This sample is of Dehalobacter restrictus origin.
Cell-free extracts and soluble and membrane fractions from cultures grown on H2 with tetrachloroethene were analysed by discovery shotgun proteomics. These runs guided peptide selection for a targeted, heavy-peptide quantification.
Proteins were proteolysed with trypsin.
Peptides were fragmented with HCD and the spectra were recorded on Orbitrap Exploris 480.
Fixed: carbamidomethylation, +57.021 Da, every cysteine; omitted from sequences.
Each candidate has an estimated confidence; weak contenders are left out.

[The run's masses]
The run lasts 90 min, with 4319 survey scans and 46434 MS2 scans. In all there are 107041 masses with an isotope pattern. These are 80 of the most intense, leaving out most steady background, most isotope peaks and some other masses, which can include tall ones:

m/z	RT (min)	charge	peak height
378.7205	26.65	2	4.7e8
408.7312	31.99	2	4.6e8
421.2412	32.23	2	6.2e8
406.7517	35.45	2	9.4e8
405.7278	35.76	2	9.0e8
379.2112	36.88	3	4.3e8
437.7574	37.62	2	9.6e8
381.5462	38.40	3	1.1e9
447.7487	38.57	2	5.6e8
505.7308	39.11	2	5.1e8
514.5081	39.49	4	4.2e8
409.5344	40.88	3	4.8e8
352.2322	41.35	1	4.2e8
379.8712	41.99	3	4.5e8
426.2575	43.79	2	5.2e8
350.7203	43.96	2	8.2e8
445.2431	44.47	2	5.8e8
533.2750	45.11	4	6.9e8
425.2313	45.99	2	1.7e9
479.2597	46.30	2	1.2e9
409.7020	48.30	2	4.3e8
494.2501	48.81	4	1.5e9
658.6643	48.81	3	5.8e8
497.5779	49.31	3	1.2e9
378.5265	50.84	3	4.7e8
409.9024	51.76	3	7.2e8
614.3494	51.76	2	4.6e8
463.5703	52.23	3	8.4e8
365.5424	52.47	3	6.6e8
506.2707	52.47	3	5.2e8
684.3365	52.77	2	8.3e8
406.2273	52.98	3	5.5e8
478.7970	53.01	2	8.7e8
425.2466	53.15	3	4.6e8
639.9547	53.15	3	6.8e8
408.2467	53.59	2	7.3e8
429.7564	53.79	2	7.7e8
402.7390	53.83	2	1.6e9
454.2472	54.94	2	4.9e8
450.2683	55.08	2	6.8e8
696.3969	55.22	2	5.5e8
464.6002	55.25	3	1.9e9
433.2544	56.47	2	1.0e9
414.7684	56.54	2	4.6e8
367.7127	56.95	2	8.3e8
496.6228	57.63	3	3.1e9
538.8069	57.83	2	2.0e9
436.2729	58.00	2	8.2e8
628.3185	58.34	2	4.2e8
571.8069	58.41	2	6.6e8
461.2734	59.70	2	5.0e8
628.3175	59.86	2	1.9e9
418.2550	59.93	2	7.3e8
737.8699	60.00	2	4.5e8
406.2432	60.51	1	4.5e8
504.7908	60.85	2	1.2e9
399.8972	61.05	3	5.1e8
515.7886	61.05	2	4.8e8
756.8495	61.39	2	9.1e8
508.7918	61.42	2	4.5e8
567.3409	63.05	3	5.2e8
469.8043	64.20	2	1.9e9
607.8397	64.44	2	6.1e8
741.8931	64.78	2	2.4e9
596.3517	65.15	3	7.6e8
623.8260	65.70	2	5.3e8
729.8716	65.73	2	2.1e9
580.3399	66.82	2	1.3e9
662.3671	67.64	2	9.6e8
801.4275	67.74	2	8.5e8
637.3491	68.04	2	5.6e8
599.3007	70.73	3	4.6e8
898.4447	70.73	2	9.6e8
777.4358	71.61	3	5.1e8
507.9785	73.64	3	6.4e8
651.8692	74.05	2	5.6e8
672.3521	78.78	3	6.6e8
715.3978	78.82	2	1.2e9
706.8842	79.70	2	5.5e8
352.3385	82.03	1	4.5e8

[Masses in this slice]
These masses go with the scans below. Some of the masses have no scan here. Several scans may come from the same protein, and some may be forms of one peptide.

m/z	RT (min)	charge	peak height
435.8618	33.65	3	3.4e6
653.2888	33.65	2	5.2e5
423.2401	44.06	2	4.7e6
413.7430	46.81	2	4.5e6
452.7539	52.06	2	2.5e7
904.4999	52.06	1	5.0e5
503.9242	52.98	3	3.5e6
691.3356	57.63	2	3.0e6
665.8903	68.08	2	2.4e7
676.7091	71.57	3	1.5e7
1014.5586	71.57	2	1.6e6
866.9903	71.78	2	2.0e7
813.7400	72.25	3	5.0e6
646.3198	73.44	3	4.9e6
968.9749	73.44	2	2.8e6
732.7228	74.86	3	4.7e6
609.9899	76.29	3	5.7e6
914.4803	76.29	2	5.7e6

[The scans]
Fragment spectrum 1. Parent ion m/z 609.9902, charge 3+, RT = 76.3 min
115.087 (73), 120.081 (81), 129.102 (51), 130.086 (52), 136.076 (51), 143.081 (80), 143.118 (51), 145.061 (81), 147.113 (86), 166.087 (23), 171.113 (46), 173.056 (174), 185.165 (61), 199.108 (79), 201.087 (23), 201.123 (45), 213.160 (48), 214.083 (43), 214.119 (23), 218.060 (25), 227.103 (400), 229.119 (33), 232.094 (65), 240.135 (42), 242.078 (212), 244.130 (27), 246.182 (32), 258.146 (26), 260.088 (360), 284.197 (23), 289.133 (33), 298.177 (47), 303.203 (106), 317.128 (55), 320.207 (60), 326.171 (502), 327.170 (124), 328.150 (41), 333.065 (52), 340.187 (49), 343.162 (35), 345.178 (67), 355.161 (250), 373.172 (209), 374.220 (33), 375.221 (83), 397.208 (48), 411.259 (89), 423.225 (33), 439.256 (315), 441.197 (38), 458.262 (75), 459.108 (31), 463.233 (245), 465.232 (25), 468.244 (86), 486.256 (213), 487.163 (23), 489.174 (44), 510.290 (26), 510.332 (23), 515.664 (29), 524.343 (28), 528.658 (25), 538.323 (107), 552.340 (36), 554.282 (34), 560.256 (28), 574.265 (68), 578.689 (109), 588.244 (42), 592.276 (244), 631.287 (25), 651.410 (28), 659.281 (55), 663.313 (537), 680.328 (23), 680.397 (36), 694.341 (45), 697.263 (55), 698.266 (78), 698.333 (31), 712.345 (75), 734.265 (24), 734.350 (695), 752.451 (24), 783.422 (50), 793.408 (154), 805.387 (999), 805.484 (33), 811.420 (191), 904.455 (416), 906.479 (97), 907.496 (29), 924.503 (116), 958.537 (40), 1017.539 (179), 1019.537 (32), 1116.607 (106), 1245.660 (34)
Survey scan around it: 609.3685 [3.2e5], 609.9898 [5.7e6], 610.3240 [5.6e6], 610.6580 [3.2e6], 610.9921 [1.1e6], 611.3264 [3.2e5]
Match: DGSLLPEVLVAAAECGVK [very high, 99%]
Protein: Histidinol dehydrogenase (hisD, A0A857DL73)
Ions assigned: 147.113 y1, 246.182 y2, 303.203 y3, 463.233 y4, 592.276 y5, 663.313 y6, 734.350 y7, 805.387 y8, 904.455 y9, 1017.539 y10, 1116.607 y11, 1245.660 y12, 173.056 b2, 260.088 b3, 373.172 b4, 486.256 b5, 712.345 b7, 811.420 b8, 924.503 b9, 129.102 y1-H2O, 130.086 y1-NH3, 574.265 y5-H2O, 242.078 b3-H2O, 355.161 b4-H2O, 468.244 b5-H2O, 694.341 b7-H2O, 793.408 b8-H2O, 145.061 a2, 232.094 a3, 345.178 a4, 458.262 a5, 783.422 a8, 115.087 int AA-CO, 143.081 int AA, 143.118 int VA-CO, 171.113 int VA, 185.165 int VL-CO, 199.108 int PE-CO, 201.087 int AE, 201.123 int SL, 213.160 int VL, 214.119 int AAA, 218.060 int CG, 227.103 int PE, 229.119 int EV, 240.135 int GSL-H2O, 258.146 int GSL, 284.197 int LVA, 317.128 int CGV, 326.171 int PEV, 340.187 int LPE, 343.162 int AAAE, 411.259 int SLLP, 439.256 int LPEV, 538.323 int PEVLV

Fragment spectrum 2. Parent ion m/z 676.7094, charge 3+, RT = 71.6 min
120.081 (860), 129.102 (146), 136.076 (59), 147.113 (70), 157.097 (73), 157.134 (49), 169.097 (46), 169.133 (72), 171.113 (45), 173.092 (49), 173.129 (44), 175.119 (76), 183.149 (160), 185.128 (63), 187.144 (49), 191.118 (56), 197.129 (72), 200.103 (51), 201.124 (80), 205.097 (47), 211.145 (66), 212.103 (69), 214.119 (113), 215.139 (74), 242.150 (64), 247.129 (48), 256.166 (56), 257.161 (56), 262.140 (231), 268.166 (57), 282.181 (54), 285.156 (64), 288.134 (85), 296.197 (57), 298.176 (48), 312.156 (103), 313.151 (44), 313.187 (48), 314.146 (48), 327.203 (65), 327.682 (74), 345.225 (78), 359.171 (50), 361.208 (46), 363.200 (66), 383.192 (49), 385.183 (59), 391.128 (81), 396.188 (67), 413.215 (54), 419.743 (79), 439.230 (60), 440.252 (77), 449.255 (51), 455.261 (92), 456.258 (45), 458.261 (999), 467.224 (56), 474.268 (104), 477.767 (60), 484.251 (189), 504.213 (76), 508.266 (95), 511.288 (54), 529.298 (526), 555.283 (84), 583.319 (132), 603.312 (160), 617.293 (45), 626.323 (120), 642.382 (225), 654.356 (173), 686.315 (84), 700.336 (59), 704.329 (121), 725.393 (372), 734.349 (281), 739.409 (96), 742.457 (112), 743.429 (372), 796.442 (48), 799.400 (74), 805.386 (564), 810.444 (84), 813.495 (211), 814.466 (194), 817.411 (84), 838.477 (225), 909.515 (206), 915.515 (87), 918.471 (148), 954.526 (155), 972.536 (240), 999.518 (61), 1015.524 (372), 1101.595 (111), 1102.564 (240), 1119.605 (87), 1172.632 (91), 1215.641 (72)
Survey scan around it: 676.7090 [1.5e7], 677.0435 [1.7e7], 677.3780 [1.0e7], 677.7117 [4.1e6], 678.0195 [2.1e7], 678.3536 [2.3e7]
Match: VGGAQAVAALAFGTATIAPVDK [very high, 99%]
Protein: Histidinol dehydrogenase (hisD, A0A857DL73)
Ions assigned: 147.113 y1, 262.140 y2, 361.208 y3, 458.261 y4, 529.298 y5, 642.382 y6, 743.429 y7, 814.466 y8, 915.515 y9, 972.536 y10, 1119.605 y11, 157.097 b2, 214.119 b3, 285.156 b4, 413.215 b5, 484.251 b6, 583.319 b7, 654.356 b8, 725.393 b9, 838.477 b10, 909.515 b11, 440.252 y4-H2O, 511.288 y5-H2O, 449.255 y9-H2O^2+, 954.526 y10-H2O, 477.767 y10-H2O^2+, 1101.595 y11-H2O, 1172.632 y12-H2O, 396.188 b5-NH3, 467.224 b6-NH3, 129.102 a2, 257.161 a4, 456.258 a6, 157.134 int AL-CO, 169.097 int AP, 169.133 int PV-CO, 171.113 int AV, 173.092 int TA, 185.128 int AL, 187.144 int TI-CO, 197.129 int PV, 200.103 int AQ, 205.097 int FG, 215.139 int TI, 242.150 int AVA, 256.166 int AAL, 268.166 int APV, 282.181 int IAP, 312.156 int PVD, 313.187 int AVAA, 314.146 int GGAQ, 327.203 int AALA, 383.192 int APVD, 120.081 immonium F

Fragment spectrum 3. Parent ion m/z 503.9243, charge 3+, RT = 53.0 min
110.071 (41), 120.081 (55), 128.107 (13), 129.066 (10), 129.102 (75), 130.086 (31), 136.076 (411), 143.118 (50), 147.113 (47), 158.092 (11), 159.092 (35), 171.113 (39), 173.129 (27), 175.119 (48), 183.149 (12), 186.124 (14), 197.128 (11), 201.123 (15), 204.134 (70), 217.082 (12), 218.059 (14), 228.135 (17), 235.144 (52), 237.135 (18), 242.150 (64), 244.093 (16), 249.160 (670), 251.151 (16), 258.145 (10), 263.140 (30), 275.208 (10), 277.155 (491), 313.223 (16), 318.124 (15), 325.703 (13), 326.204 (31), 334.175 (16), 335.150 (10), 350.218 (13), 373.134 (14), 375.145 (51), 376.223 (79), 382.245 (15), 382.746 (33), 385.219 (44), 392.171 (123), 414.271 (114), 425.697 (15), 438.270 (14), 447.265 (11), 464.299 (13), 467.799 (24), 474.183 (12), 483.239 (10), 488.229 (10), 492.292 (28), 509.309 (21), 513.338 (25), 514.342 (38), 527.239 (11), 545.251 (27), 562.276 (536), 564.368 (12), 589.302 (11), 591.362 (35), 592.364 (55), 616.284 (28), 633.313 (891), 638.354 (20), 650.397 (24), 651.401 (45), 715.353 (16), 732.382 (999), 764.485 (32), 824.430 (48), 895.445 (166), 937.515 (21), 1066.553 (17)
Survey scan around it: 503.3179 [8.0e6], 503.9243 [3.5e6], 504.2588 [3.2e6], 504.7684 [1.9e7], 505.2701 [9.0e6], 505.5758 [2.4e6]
Match: VTDQEIWEAYKK [high, 90%]
Protein: Histidinol dehydrogenase (hisD, A0A857DL73)
Ions assigned: 147.113 y1, 275.208 y2, 438.270 y3, 509.309 y4, 638.354 y5, 824.430 y6, 937.515 y7, 1066.553 y8, 201.123 b2, 129.102 y1-H2O, 130.086 y1-NH3, 589.302 y9-NH3^2+, 173.129 a2, 136.076 immonium Y, 159.092 immonium W
Probable co-eluting peptide: AGIIHVPIGK (2+), giving 129.066 b2, 204.134 y2, 242.150 b3, 414.271 y4, 492.292 b5, 513.338 y5, 591.362 b6, 650.397 y6

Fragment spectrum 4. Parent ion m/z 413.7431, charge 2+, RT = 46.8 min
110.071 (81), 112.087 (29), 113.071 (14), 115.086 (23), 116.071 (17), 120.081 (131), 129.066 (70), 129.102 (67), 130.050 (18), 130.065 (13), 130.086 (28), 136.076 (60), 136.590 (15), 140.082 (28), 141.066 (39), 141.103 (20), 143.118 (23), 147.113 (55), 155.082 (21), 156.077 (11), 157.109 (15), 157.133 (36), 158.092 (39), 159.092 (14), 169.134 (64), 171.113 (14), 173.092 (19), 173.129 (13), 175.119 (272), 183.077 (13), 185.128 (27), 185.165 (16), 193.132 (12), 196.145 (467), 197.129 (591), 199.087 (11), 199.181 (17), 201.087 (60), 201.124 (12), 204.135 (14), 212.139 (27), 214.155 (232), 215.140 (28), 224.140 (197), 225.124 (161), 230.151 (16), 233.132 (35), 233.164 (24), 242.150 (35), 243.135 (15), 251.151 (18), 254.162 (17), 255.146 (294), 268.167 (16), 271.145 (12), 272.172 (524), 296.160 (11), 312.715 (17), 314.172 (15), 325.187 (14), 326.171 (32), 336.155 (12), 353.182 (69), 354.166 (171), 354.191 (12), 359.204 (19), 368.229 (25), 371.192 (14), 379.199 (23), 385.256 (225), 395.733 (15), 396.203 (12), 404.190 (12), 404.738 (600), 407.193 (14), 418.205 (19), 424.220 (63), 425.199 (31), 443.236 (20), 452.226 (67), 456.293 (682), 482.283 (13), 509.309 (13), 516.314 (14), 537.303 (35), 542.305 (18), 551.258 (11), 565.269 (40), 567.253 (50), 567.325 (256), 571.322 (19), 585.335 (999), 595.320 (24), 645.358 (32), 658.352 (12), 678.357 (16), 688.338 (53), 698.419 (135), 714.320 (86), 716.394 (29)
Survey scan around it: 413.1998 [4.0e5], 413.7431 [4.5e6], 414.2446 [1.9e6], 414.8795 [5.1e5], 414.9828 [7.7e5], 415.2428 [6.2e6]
Match: QLEALPR [very high, 99%]
Protein: Histidinol dehydrogenase (hisD, A0A857DL73)
Ions assigned: 175.119 y1, 272.172 y2, 385.256 y3, 456.293 y4, 585.335 y5, 698.419 y6, 242.150 b2, 371.192 b3, 157.109 y1-H2O, 158.092 y1-NH3, 254.162 y2-H2O, 255.146 y2-NH3, 368.229 y3-NH3, 567.325 y5-H2O, 224.140 b2-H2O, 225.124 b2-NH3, 353.182 b3-H2O, 354.166 b3-NH3, 424.220 b4-H2O, 425.199 b4-NH3, 537.303 b5-H2O, 214.155 a2, 404.738 prec-H2O^2+, 157.133 int AL-CO, 173.092 int EA-CO, 183.077 int EA-H2O, 185.128 int AL, 201.087 int EA, 215.140 int LE-CO, 243.135 int LE, 296.160 int LEA-H2O, 314.172 int LEA, 112.087 immonium R-NH3

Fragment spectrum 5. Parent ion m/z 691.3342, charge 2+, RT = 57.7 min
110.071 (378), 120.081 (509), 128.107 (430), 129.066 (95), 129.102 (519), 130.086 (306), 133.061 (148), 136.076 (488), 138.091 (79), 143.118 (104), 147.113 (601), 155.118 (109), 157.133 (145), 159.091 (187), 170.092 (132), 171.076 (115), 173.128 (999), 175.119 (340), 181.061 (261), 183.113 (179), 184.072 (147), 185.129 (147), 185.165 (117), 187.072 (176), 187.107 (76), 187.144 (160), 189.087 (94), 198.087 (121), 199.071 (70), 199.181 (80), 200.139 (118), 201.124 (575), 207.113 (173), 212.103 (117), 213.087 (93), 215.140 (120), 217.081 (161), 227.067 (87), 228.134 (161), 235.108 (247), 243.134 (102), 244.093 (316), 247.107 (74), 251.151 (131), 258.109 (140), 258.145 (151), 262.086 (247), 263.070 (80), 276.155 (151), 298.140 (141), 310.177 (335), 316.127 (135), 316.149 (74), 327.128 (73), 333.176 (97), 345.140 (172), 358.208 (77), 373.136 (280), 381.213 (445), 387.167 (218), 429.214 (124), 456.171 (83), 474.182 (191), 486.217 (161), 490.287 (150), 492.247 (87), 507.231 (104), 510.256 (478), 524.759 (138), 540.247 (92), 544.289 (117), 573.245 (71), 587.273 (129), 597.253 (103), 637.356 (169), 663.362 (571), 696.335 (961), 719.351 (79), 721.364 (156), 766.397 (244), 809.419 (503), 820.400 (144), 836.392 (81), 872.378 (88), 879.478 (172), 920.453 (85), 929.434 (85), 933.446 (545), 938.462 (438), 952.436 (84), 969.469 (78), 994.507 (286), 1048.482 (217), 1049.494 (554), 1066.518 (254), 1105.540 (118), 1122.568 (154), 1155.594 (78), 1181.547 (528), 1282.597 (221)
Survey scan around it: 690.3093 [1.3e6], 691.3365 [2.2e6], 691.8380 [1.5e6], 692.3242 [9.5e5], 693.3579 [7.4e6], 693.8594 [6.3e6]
Against scan 3, this peptide measures about 128.10 Da lighter. Shared peaks include that scan's b2 and y1. Moved by the same mass: that scan's y3 to 310.177 (y2 here), y4 to 381.213 (y3 here), y5 to 510.256 (y4 here), y6 to 696.335 (y5 here), y7 to 809.419 (y6 here).
Match: VTDQEIWEAYK [very high, 99%]
Protein: Histidinol dehydrogenase (hisD, A0A857DL73)
Ions assigned: 147.113 y1, 310.177 y2, 381.213 y3, 510.256 y4, 696.335 y5, 809.419 y6, 938.462 y7, 1066.518 y8, 1181.547 y9, 1282.597 y10, 201.124 b2, 316.149 b3, 129.102 y1-H2O, 130.086 y1-NH3, 492.247 y4-H2O, 920.453 y7-H2O, 1049.494 y8-NH3, 524.759 y8-H2O^2+, 183.113 b2-H2O, 298.140 b3-H2O, 173.128 a2, 189.087 int TD-CO, 199.071 int TD-H2O, 207.113 int AY-CO, 215.140 int EI-CO, 217.081 int TD, 235.108 int AY, 243.134 int EI, 244.093 int DQ, 258.109 int QE, 316.127 int WE, 327.128 int TDQ-H2O, 345.140 int TDQ, 373.136 int DQE, 387.167 int WEA, 429.214 int EIW, 474.182 int TDQE, 486.217 int DQEI, 136.076 immonium Y, 159.091 immonium W

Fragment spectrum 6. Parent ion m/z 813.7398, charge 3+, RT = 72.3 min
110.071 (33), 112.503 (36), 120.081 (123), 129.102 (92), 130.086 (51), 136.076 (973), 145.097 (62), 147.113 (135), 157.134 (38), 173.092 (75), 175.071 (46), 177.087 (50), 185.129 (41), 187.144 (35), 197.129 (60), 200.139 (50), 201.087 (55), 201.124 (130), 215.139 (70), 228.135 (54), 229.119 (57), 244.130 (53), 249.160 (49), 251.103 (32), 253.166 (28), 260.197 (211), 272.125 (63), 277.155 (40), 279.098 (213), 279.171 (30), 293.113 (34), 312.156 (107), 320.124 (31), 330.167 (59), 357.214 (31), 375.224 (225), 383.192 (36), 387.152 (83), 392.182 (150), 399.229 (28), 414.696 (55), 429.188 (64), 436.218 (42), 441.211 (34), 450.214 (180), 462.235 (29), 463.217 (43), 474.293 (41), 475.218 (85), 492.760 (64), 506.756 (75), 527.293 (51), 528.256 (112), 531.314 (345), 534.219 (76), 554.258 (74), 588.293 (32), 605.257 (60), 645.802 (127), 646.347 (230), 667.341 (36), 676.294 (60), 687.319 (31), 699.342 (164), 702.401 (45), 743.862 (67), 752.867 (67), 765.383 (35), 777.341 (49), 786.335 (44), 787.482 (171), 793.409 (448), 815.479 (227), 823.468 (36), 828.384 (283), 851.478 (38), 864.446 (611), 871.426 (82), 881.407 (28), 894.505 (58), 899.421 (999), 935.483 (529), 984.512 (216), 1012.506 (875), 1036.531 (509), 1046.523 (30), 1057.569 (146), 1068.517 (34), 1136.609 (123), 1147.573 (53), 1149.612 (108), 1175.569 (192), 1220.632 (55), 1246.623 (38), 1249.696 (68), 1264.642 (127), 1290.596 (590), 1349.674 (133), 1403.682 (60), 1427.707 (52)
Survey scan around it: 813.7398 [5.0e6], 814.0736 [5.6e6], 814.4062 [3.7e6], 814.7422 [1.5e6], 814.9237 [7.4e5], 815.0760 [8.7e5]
Match: IREQGDEALYDLTAAFDGVDLK [very high, 99%]
Protein: Histidinol dehydrogenase (hisD, A0A857DL73)
Ions assigned: 147.113 y1, 260.197 y2, 375.224 y3, 474.293 y4, 531.314 y5, 646.347 y6, 793.409 y7, 864.446 y8, 935.483 y9, 1036.531 y10, 1149.612 y11, 1264.642 y12, 1427.707 y13, 527.293 b4, 699.342 b6, 828.384 b7, 414.696 b7^2+, 899.421 b8, 450.214 b8^2+, 1012.506 b9, 506.756 b9^2+, 1175.569 b10, 588.293 b10^2+, 1290.596 b11, 645.802 b11^2+, 1403.682 b12, 752.867 b13^2+, 129.102 y1-H2O, 130.086 y1-NH3, 357.214 y3-H2O, 1246.623 y12-H2O, 253.166 b2-NH3, 881.407 b8-H2O, 441.211 b8-H2O^2+, 743.862 b13-H2O^2+, 871.426 a8, 984.512 a9, 1147.573 a10, 145.097 int TA-CO, 157.134 int AL-CO, 173.092 int TA, 185.129 int AL, 187.144 int LT-CO, 197.129 int LT-H2O, 201.087 int EA, 201.124 int DL-CO, 215.139 int LT, 229.119 int DL, 244.130 int TAA, 249.160 int LY-CO, 251.103 int YD-CO, 272.125 int DGV, 277.155 int LY, 279.098 int YD, 312.156 int DLT-H2O, 320.124 int FDG, 330.167 int DLT, 387.152 int DGVD, 392.182 int LYD, 463.217 int ALYD, 120.081 immonium F, 136.076 immonium Y

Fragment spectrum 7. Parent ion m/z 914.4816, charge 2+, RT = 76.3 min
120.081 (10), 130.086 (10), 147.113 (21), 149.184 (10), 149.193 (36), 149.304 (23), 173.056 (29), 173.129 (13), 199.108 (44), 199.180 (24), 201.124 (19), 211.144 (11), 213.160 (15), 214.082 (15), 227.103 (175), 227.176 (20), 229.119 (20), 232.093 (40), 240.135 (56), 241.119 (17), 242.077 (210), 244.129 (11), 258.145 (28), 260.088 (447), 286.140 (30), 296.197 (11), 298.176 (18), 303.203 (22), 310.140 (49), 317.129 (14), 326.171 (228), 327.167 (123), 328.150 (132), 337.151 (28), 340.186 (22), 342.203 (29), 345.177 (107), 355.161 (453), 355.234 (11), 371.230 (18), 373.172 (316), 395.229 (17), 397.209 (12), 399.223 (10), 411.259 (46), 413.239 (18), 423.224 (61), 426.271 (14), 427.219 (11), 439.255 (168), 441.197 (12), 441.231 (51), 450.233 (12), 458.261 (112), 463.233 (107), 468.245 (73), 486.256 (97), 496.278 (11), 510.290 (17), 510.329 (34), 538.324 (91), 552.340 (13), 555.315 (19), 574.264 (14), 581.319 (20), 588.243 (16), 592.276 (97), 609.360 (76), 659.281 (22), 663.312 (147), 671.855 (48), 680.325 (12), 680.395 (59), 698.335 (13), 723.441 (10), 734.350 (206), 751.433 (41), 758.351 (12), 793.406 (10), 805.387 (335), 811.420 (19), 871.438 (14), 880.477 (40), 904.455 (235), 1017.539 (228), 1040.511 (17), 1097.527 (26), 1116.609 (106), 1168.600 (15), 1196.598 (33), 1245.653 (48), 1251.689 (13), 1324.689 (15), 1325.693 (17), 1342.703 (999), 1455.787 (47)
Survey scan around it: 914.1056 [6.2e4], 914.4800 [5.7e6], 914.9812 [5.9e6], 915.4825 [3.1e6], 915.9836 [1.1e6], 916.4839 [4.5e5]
The same neutral mass as scan 1, at another charge and at about the same time. The peaks in common include that scan's y5, y6, y7, y8, y9, y10, y11 and y12.
Match: DGSLLPEVLVAAAECGVK [very high, 99%]
Protein: Histidinol dehydrogenase (hisD, A0A857DL73)
Ions assigned: 147.113 y1, 303.203 y3, 463.233 y4, 592.276 y5, 663.312 y6, 734.350 y7, 805.387 y8, 904.455 y9, 1017.539 y10, 1116.609 y11, 1245.653 y12, 1342.703 y13, 671.855 y13^2+, 1455.787 y14, 173.056 b2, 260.088 b3, 373.172 b4, 486.256 b5, 811.420 b8, 130.086 y1-NH3, 574.264 y5-H2O, 1324.689 y13-H2O, 242.077 b3-H2O, 355.161 b4-H2O, 468.245 b5-H2O, 793.406 b8-H2O, 232.093 a3, 345.177 a4, 458.261 a5, 173.129 int SL-CO, 199.108 int PE-CO, 199.180 int LL-CO, 201.124 int SL, 211.144 int LP, 213.160 int VL, 227.103 int PE, 227.176 int LL, 229.119 int EV, 240.135 int GSL-H2O, 258.145 int GSL, 317.129 int CGV, 326.171 int PEV, 340.186 int LPE, 342.203 int EVL, 355.234 int LVAA, 371.230 int GSLL, 411.259 int SLLP, 439.255 int LPEV, 538.324 int PEVLV, 609.360 int PEVLVA, 1325.693 y13-H2O iso1

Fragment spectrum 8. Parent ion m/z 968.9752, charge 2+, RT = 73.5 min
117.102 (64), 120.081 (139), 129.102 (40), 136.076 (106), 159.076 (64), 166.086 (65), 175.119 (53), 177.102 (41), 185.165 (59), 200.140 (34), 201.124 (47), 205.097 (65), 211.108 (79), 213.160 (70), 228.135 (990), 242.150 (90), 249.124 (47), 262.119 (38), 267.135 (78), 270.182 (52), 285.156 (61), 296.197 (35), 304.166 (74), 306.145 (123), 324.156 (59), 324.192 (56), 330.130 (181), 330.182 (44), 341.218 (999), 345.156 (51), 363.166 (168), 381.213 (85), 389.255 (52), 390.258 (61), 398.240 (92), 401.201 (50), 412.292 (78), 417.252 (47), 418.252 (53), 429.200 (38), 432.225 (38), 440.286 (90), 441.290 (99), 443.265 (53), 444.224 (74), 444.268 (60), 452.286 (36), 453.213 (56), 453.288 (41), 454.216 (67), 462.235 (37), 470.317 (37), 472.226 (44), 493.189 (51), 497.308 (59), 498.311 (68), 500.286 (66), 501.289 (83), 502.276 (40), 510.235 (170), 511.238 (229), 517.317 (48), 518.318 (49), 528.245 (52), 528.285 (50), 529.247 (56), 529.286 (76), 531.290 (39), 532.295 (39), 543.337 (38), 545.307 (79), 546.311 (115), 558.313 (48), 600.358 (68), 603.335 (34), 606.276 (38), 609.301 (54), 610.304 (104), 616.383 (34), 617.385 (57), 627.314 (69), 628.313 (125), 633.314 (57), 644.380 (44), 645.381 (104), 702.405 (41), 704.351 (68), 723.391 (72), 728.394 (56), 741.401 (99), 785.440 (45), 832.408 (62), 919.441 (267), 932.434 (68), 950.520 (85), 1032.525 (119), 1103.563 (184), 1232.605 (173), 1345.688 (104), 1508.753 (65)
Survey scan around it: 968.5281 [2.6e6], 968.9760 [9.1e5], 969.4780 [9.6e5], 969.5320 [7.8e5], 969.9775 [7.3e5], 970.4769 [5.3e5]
Match: VDDVYLEAISQAMNNVR [very high, 99%]
Protein: Histidinol dehydrogenase (hisD, A0A857DL73)
Ions assigned: 175.119 y1, 502.276 y4, 633.314 y5, 704.351 y6, 832.408 y7, 919.441 y8, 1032.525 y9, 1103.563 y10, 1232.605 y11, 1345.688 y12, 1508.753 y13, 330.130 b3, 429.200 b4, 401.201 a4, 136.076 immonium Y

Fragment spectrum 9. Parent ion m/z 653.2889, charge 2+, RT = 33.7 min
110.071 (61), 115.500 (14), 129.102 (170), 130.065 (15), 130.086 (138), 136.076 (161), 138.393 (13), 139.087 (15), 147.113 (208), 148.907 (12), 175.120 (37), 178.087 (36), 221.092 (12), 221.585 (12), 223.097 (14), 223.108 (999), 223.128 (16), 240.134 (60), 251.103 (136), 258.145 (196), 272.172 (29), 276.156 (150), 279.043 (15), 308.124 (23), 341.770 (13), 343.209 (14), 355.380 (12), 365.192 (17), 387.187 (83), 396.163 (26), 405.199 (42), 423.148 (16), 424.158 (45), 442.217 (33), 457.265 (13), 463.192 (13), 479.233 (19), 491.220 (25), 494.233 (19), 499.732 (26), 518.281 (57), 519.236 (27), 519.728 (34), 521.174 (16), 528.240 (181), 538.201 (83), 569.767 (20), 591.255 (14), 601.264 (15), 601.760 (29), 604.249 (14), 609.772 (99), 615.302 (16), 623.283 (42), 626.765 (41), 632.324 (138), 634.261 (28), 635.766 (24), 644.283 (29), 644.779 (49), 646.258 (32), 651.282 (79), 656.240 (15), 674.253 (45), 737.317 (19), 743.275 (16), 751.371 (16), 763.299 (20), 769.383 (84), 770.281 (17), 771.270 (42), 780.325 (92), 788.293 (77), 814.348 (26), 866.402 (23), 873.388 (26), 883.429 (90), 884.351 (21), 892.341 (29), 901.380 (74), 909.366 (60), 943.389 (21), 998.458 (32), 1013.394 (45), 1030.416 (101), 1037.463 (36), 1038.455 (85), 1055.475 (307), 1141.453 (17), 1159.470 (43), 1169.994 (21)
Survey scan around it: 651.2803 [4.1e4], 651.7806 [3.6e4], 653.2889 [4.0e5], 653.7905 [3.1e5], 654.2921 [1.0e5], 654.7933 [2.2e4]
Match: SYGDNHNLEEK [very high, 99%]
Protein: Histidinol dehydrogenase (hisD, A0A857DL73)
Ions assigned: 147.113 y1, 276.156 y2, 405.199 y3, 518.281 y4, 632.324 y5, 769.383 y6, 883.429 y7, 442.217 y7^2+, 998.458 y8, 499.732 y8^2+, 1055.475 y9, 528.240 y9^2+, 609.772 y10^2+, 251.103 b2, 308.124 b3, 423.148 b4, 674.253 b6, 788.293 b7, 901.380 b8, 1030.416 b9, 1159.470 b10, 129.102 y1-H2O, 130.086 y1-NH3, 258.145 y2-H2O, 387.187 y3-H2O, 615.302 y5-NH3, 751.371 y6-H2O, 866.402 y7-NH3, 491.220 y8-NH3^2+, 1037.463 y9-H2O, 1038.455 y9-NH3, 519.236 y9-H2O^2+, 519.728 y9-NH3^2+, 601.264 y10-NH3^2+, 656.240 b6-H2O, 770.281 b7-H2O, 771.270 b7-NH3, 884.351 b8-NH3, 1013.394 b9-NH3, 1141.453 b10-H2O, 223.108 a2, 646.258 a6, 873.388 a8, 644.283 prec-H2O^2+, 644.779 prec-NH3^2+, 221.092 int YG, 365.192 int HNL, 424.158 int GDNH, 479.233 int NHNL, 494.233 int HNLE, 110.071 immonium H, 136.076 immonium Y

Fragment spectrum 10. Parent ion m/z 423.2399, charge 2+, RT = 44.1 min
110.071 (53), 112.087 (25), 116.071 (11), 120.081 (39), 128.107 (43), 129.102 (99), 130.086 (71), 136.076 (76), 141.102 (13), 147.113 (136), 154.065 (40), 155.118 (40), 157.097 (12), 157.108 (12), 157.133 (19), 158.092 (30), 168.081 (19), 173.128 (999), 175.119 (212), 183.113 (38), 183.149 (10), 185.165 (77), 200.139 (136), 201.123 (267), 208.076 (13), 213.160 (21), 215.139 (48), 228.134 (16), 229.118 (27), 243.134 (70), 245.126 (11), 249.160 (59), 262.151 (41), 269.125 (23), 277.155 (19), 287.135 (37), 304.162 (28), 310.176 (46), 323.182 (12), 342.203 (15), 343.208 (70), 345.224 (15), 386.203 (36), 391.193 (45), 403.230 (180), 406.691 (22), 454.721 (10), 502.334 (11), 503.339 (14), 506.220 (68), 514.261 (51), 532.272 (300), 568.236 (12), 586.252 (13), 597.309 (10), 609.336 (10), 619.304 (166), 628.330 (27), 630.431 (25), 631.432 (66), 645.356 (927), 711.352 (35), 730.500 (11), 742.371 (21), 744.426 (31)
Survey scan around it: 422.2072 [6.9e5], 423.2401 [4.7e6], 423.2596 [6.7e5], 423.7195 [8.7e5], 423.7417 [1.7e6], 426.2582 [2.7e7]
Match: TVIEVER [very high, 99%]
Protein: Histidinol dehydrogenase (hisD, A0A857DL73)
Ions assigned: 175.119 y1, 304.162 y2, 403.230 y3, 532.272 y4, 645.356 y5, 323.182 y5^2+, 744.426 y6, 201.123 b2, 157.108 y1-H2O, 158.092 y1-NH3, 287.135 y2-NH3, 386.203 y3-NH3, 514.261 y4-H2O, 628.330 y5-NH3, 183.113 b2-H2O, 173.128 a2, 185.165 int VI-CO, 213.160 int VI, 215.139 int IE-CO, 229.118 int EV, 243.134 int IE, 342.203 int VIE, 112.087 immonium R-NH3

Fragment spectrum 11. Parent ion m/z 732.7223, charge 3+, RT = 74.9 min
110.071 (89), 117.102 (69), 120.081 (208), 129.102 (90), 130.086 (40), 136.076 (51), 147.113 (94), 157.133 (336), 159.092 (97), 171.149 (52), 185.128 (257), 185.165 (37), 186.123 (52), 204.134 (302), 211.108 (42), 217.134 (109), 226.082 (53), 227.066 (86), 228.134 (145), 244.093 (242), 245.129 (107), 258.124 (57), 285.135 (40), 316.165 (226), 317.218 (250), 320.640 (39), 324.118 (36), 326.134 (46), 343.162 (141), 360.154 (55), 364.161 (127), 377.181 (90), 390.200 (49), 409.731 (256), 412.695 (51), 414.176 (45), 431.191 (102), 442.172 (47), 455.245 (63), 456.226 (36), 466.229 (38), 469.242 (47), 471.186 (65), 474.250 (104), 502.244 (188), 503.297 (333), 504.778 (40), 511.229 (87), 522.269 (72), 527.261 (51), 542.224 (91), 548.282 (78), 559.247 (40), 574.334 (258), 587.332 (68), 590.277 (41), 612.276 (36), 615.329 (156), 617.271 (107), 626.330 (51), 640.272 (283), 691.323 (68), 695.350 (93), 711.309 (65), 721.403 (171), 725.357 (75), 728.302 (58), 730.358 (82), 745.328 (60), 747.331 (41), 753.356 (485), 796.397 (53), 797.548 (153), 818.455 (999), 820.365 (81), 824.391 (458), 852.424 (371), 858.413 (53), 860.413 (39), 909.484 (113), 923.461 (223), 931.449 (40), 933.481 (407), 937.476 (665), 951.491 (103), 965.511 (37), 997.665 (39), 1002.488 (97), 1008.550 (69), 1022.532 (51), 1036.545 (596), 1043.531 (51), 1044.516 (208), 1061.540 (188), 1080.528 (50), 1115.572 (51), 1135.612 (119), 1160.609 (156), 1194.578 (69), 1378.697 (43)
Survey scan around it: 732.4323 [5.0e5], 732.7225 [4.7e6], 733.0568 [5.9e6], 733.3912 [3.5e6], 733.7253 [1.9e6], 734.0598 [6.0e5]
Match: IAPEHFELVVQDPFAWLGK [very high, 99%]
Protein: Histidinol dehydrogenase (hisD, A0A857DL73)
Ions assigned: 147.113 y1, 204.134 y2, 317.218 y3, 503.297 y4, 574.334 y5, 721.403 y6, 818.455 y7, 409.731 y7^2+, 933.481 y8, 1061.540 y9, 1160.609 y10, 185.128 b2, 548.282 b5, 695.350 b6, 824.391 b7, 937.476 b8, 469.242 b8^2+, 1036.545 b9, 1135.612 b10, 1378.697 b12, 129.102 y1-H2O, 130.086 y1-NH3, 186.123 y2-H2O, 1043.531 y9-H2O, 1044.516 y9-NH3, 522.269 y9-H2O^2+, 157.133 a2, 796.397 a7, 909.484 a8, 1008.550 a9, 217.134 int PF-CO, 228.134 int VQ, 244.093 int QD, 245.129 int PF, 258.124 int AW, 285.135 int HF, 316.165 int PFA, 343.162 int VQD, 360.154 int DPF, 364.161 int PEH, 390.200 int FEL, 414.176 int EHF, 431.191 int DPFA, 502.244 int PFAW, 511.229 int PEHF, 527.261 int HFEL, 615.329 int PFAWL, 640.272 int PEHFE, 753.356 int PEHFEL, 110.071 immonium H, 120.081 immonium F, 159.092 immonium W

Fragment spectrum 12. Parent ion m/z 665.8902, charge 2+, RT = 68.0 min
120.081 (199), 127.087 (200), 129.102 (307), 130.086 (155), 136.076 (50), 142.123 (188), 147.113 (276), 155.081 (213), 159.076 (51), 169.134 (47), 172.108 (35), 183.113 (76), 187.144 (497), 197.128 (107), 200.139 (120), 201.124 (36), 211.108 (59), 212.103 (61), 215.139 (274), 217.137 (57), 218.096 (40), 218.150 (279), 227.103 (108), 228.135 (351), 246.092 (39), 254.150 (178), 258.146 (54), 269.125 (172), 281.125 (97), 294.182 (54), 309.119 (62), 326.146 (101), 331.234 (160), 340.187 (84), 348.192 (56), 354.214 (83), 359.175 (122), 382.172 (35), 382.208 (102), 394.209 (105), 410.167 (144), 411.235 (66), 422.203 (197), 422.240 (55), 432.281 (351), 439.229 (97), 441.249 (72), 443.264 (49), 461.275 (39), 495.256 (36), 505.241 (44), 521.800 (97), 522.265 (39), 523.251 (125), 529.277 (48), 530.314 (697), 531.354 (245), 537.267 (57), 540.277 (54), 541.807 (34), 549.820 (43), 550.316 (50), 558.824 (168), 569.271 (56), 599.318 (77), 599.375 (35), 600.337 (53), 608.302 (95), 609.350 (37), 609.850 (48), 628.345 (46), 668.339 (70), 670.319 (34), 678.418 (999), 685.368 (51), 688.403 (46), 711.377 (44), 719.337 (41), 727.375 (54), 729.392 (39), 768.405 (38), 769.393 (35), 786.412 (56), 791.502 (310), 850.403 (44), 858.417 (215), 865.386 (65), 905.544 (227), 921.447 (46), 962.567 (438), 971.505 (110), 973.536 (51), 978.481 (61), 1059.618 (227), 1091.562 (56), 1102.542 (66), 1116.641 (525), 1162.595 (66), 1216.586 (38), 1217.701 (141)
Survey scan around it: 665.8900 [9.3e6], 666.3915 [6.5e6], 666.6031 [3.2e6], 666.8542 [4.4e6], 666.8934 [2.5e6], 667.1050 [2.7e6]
Match: ITGPGNIFVTLAK [very high, 99%]
Protein: Histidinol dehydrogenase (hisD, A0A857DL73)
Ions assigned: 147.113 y1, 218.150 y2, 331.234 y3, 432.281 y4, 531.354 y5, 678.418 y6, 791.502 y7, 905.544 y8, 962.567 y9, 1059.618 y10, 530.314 y10^2+, 1116.641 y11, 558.824 y11^2+, 609.350 y12^2+, 215.139 b2, 540.277 b6, 129.102 y1-H2O, 130.086 y1-NH3, 200.139 y2-H2O, 201.124 y2-NH3, 521.800 y10-NH3^2+, 549.820 y11-H2O^2+, 550.316 y11-NH3^2+, 600.337 y12-H2O^2+, 197.128 b2-H2O, 254.150 b3-H2O, 522.265 b6-H2O, 523.251 b6-NH3, 187.144 a2, 127.087 int GP-CO, 155.081 int GP, 159.076 int TG, 212.103 int GPG, 269.125 int PGN, 326.146 int GPGN, 348.192 int FVT, 382.208 int PGNI, 461.275 int IFVT, 529.277 int PGNIF, 628.345 int PGNIFV, 120.081 immonium F, 609.850 y12^2+ iso1
Probable co-eluting peptide: INMIMQSAFFK (2+), giving 228.135 b2, 294.182 y2, 359.175 b3, 441.249 y3, 599.318 y5, 727.375 y6, 858.417 y7, 971.505 y8, 1102.542 y9, 1216.586 y10

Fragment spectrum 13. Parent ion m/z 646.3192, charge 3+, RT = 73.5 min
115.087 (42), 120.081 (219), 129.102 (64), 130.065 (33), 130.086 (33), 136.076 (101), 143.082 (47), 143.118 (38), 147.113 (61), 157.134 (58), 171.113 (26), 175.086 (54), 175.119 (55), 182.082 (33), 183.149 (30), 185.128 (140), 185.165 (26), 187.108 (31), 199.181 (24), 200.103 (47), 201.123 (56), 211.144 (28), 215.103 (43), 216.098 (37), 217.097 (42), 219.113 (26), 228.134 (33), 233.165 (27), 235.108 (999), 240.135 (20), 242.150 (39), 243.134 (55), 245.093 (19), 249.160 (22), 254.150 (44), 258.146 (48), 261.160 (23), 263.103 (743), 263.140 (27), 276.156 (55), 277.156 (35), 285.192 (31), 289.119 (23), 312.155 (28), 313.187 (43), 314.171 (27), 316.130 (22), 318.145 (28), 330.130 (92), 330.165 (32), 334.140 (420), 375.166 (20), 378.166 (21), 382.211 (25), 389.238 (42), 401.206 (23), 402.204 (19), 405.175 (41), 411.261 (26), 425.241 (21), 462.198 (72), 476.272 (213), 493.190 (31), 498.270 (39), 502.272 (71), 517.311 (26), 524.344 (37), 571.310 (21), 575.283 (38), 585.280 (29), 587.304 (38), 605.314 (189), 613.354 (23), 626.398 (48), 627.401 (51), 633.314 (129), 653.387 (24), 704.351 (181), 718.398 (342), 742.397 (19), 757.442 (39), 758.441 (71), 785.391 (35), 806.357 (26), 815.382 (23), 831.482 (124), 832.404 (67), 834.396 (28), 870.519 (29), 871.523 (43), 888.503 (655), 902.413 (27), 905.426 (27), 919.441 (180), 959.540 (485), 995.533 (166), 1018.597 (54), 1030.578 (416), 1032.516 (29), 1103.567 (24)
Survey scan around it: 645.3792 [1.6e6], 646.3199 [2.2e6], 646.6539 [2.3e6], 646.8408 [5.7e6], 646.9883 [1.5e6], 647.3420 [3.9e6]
Same neutral mass as scan 8, at another charge and at about the same time. Recurring here: scan 8's y1, y4, y5, y6, y7, y8, y9 and y10.
Match: VDDVYLEAISQAMNNVR [high, 90%]
Protein: Histidinol dehydrogenase (hisD, A0A857DL73)
Ions assigned: 175.119 y1, 502.272 y4, 633.314 y5, 704.351 y6, 832.404 y7, 919.441 y8, 1032.516 y9, 1103.567 y10, 215.103 b2, 330.130 b3, 834.396 b7, 905.426 b8, 815.382 y7-NH3, 902.413 y8-NH3, 187.108 a2, 136.076 immonium Y

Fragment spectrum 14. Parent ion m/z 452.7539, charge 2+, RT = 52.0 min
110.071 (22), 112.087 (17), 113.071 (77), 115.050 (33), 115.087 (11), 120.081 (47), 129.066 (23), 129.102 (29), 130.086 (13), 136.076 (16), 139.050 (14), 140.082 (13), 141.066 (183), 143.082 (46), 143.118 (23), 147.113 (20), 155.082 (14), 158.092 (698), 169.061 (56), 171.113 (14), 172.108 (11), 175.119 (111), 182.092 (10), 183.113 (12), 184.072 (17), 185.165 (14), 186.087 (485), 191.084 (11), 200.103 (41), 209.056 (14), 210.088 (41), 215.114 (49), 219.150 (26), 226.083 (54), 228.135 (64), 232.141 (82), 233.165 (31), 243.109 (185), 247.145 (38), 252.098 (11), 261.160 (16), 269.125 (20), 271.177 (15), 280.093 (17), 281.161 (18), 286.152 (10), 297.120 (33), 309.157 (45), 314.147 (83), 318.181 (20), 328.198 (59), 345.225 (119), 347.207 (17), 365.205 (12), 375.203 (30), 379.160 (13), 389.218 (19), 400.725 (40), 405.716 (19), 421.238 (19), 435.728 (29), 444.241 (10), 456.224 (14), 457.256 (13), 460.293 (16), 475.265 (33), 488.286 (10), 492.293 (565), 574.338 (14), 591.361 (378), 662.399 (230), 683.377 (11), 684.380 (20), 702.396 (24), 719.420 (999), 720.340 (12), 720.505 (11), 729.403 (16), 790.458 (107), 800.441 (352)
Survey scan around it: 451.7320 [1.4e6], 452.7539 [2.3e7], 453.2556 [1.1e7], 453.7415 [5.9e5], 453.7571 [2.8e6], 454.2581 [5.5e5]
Match: NAGAVFLGR [very high, 99%]
Protein: Histidinol dehydrogenase (hisD, A0A857DL73)
Ions assigned: 175.119 y1, 232.141 y2, 345.225 y3, 492.293 y4, 591.361 y5, 662.399 y6, 719.420 y7, 790.458 y8, 186.087 b2, 243.109 b3, 314.147 b4, 328.198 y3-NH3, 475.265 y4-NH3, 574.338 y5-NH3, 702.396 y7-NH3, 169.061 b2-NH3, 226.083 b3-NH3, 297.120 b4-NH3, 158.092 a2, 215.114 a3, 286.152 a4, 444.241 prec-NH3^2+, 129.066 int AG, 143.118 int AV-CO, 171.113 int AV, 200.103 int AGA, 219.150 int VF-CO, 228.135 int GAV, 233.165 int FL-CO, 247.145 int VF, 261.160 int FL, 318.181 int AVF, 375.203 int GAVF, 112.087 immonium R-NH3, 120.081 immonium F

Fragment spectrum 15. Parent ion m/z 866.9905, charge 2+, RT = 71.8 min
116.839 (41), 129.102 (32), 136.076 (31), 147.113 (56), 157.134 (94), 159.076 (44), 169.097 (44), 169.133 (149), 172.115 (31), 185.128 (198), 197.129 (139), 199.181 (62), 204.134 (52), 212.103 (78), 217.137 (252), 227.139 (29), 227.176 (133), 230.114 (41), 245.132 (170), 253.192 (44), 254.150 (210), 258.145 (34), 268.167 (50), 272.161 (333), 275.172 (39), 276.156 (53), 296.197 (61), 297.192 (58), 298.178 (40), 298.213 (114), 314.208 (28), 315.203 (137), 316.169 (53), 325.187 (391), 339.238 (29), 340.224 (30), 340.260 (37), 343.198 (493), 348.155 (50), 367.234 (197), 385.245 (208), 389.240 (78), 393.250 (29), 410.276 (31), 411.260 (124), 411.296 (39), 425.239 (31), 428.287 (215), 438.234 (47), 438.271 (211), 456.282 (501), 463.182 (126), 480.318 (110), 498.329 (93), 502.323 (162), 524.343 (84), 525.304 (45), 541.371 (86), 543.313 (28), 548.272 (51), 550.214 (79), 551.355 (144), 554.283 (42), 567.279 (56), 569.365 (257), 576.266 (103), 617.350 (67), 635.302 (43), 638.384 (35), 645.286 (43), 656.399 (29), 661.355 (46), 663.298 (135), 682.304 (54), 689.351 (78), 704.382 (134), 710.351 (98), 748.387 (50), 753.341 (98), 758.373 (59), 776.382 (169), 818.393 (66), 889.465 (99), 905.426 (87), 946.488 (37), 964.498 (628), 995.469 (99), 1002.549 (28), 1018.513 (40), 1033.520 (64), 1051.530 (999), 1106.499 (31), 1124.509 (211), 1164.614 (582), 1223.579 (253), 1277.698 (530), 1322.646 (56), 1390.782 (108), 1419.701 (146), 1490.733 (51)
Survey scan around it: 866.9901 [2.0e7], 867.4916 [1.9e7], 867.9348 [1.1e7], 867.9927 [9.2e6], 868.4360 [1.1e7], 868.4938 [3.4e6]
Match: LASAILISPYSDLLEK [very high, 99%]
Protein: Histidinol dehydrogenase (hisD, A0A857DL73)
Ions assigned: 147.113 y1, 276.156 y2, 389.240 y3, 502.323 y4, 617.350 y5, 704.382 y6, 964.498 y8, 1051.530 y9, 1164.614 y10, 1277.698 y11, 1390.782 y12, 185.128 b2, 272.161 b3, 343.198 b4, 456.282 b5, 569.365 b6, 129.102 y1-H2O, 258.145 y2-H2O, 946.488 y8-H2O, 1033.520 y9-H2O, 254.150 b3-H2O, 325.187 b4-H2O, 438.271 b5-H2O, 551.355 b6-H2O, 157.134 a2, 315.203 a4, 428.287 a5, 541.371 a6, 159.076 int AS, 199.181 int IL-CO, 212.103 int ASA-H2O, 227.176 int IL, 230.114 int ASA, 296.197 int LIS-H2O, 298.178 int ISP, 298.213 int AIL, 314.208 int LIS, 340.260 int ILI, 348.155 int SPY, 385.245 int SAIL, 411.260 int LISP, 411.296 int AILI, 463.182 int PYSD, 576.266 int PYSDL, 689.351 int PYSDLL, 136.076 immonium Y
Probable co-eluting peptide: MIAPVVEELADEYAGK (2+), giving 204.134 y2, 245.132 b2, 275.172 y3, 316.169 b3, 438.234 y4, 567.279 y5, 682.304 y6, 753.341 y7, 995.469 y9, 1124.509 y10, 1223.579 y11, 1322.646 y12, 1419.701 y13, 1490.733 y14

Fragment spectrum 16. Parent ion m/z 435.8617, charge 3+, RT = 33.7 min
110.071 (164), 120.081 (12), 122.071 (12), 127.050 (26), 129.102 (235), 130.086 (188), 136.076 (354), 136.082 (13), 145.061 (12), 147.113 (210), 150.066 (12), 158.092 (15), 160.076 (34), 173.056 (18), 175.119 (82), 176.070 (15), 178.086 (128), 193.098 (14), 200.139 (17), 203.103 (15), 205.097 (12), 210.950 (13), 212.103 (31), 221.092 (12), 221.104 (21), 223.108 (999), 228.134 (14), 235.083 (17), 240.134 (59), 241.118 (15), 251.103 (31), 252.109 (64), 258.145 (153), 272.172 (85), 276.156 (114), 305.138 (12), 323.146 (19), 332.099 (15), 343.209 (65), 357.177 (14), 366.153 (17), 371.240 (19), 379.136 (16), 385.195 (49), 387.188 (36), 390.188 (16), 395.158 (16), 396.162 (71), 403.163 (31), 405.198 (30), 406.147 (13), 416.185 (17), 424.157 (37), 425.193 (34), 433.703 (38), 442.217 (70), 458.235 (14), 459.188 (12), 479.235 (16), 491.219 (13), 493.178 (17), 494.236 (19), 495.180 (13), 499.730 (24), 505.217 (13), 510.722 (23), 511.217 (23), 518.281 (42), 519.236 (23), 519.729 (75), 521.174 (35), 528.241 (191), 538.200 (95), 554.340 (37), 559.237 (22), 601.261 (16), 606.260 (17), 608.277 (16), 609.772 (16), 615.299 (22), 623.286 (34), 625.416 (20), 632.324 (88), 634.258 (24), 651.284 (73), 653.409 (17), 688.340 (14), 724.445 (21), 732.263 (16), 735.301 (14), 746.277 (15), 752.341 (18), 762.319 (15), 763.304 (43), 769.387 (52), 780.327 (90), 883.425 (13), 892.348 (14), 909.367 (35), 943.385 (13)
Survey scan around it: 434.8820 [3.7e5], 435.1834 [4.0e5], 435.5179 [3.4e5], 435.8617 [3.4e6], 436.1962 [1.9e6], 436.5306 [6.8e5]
The same neutral mass as scan 9, in a different charge state and at about the same time. Recurring here: scan 9's y4, y5, y6, y7, y7^2+, y8^2+, y9^2+ and y10^2+.
Match: SYGDNHNLEEK [very high, 99%]
Protein: Histidinol dehydrogenase (hisD, A0A857DL73)
Ions assigned: 147.113 y1, 276.156 y2, 405.198 y3, 203.103 y3^2+, 518.281 y4, 632.324 y5, 769.387 y6, 385.195 y6^2+, 883.425 y7, 442.217 y7^2+, 499.730 y8^2+, 528.241 y9^2+, 609.772 y10^2+, 251.103 b2, 129.102 y1-H2O, 130.086 y1-NH3, 258.145 y2-H2O, 387.188 y3-H2O, 615.299 y5-NH3, 433.703 y7-NH3^2+, 491.219 y8-NH3^2+, 519.236 y9-H2O^2+, 519.729 y9-NH3^2+, 601.261 y10-NH3^2+, 223.108 a2, 145.061 int GD-CO, 173.056 int GD, 193.098 int YG-CO, 200.139 int NL-CO, 221.092 int YG, 228.134 int NL, 252.109 int NH, 357.177 int NLE, 366.153 int NHN, 424.157 int GDNH, 479.235 int NHNL, 494.236 int HNLE, 110.071 immonium H, 136.076 immonium Y

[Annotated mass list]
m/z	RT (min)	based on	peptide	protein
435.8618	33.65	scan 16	SYGDNHNLEEK	hisD
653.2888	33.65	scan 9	SYGDNHNLEEK	hisD
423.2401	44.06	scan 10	TVIEVER	hisD
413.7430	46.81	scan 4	QLEALPR	hisD
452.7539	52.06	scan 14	NAGAVFLGR	hisD
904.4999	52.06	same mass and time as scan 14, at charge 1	NAGAVFLGR	hisD
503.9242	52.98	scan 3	VTDQEIWEAYKK	hisD
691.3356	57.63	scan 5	VTDQEIWEAYK	hisD
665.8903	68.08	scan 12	ITGPGNIFVTLAK	hisD
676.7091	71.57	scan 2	VGGAQAVAALAFGTATIAPVDK	hisD
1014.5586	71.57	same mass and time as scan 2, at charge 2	VGGAQAVAALAFGTATIAPVDK	hisD
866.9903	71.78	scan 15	LASAILISPYSDLLEK	hisD
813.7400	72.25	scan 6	IREQGDEALYDLTAAFDGVDLK	hisD
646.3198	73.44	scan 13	VDDVYLEAISQAMNNVR	hisD
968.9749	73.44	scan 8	VDDVYLEAISQAMNNVR	hisD
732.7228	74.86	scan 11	IAPEHFELVVQDPFAWLGK	hisD
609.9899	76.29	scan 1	DGSLLPEVLVAAAECGVK	hisD
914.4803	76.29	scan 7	DGSLLPEVLVAAAECGVK	hisD

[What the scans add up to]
- Scans 1, 2, 3, 4, 5, 6, 7, 8, 9, 10, 11, 12, 13, 14, 15 and 16: 13 peptides of Histidinol dehydrogenase (hisD, A0A857DL73). These scans cover residues 19-29, 37-58, 64-92, 162-179, 184-218, 262-291, 321-339 and 342-350 of its 428 residues.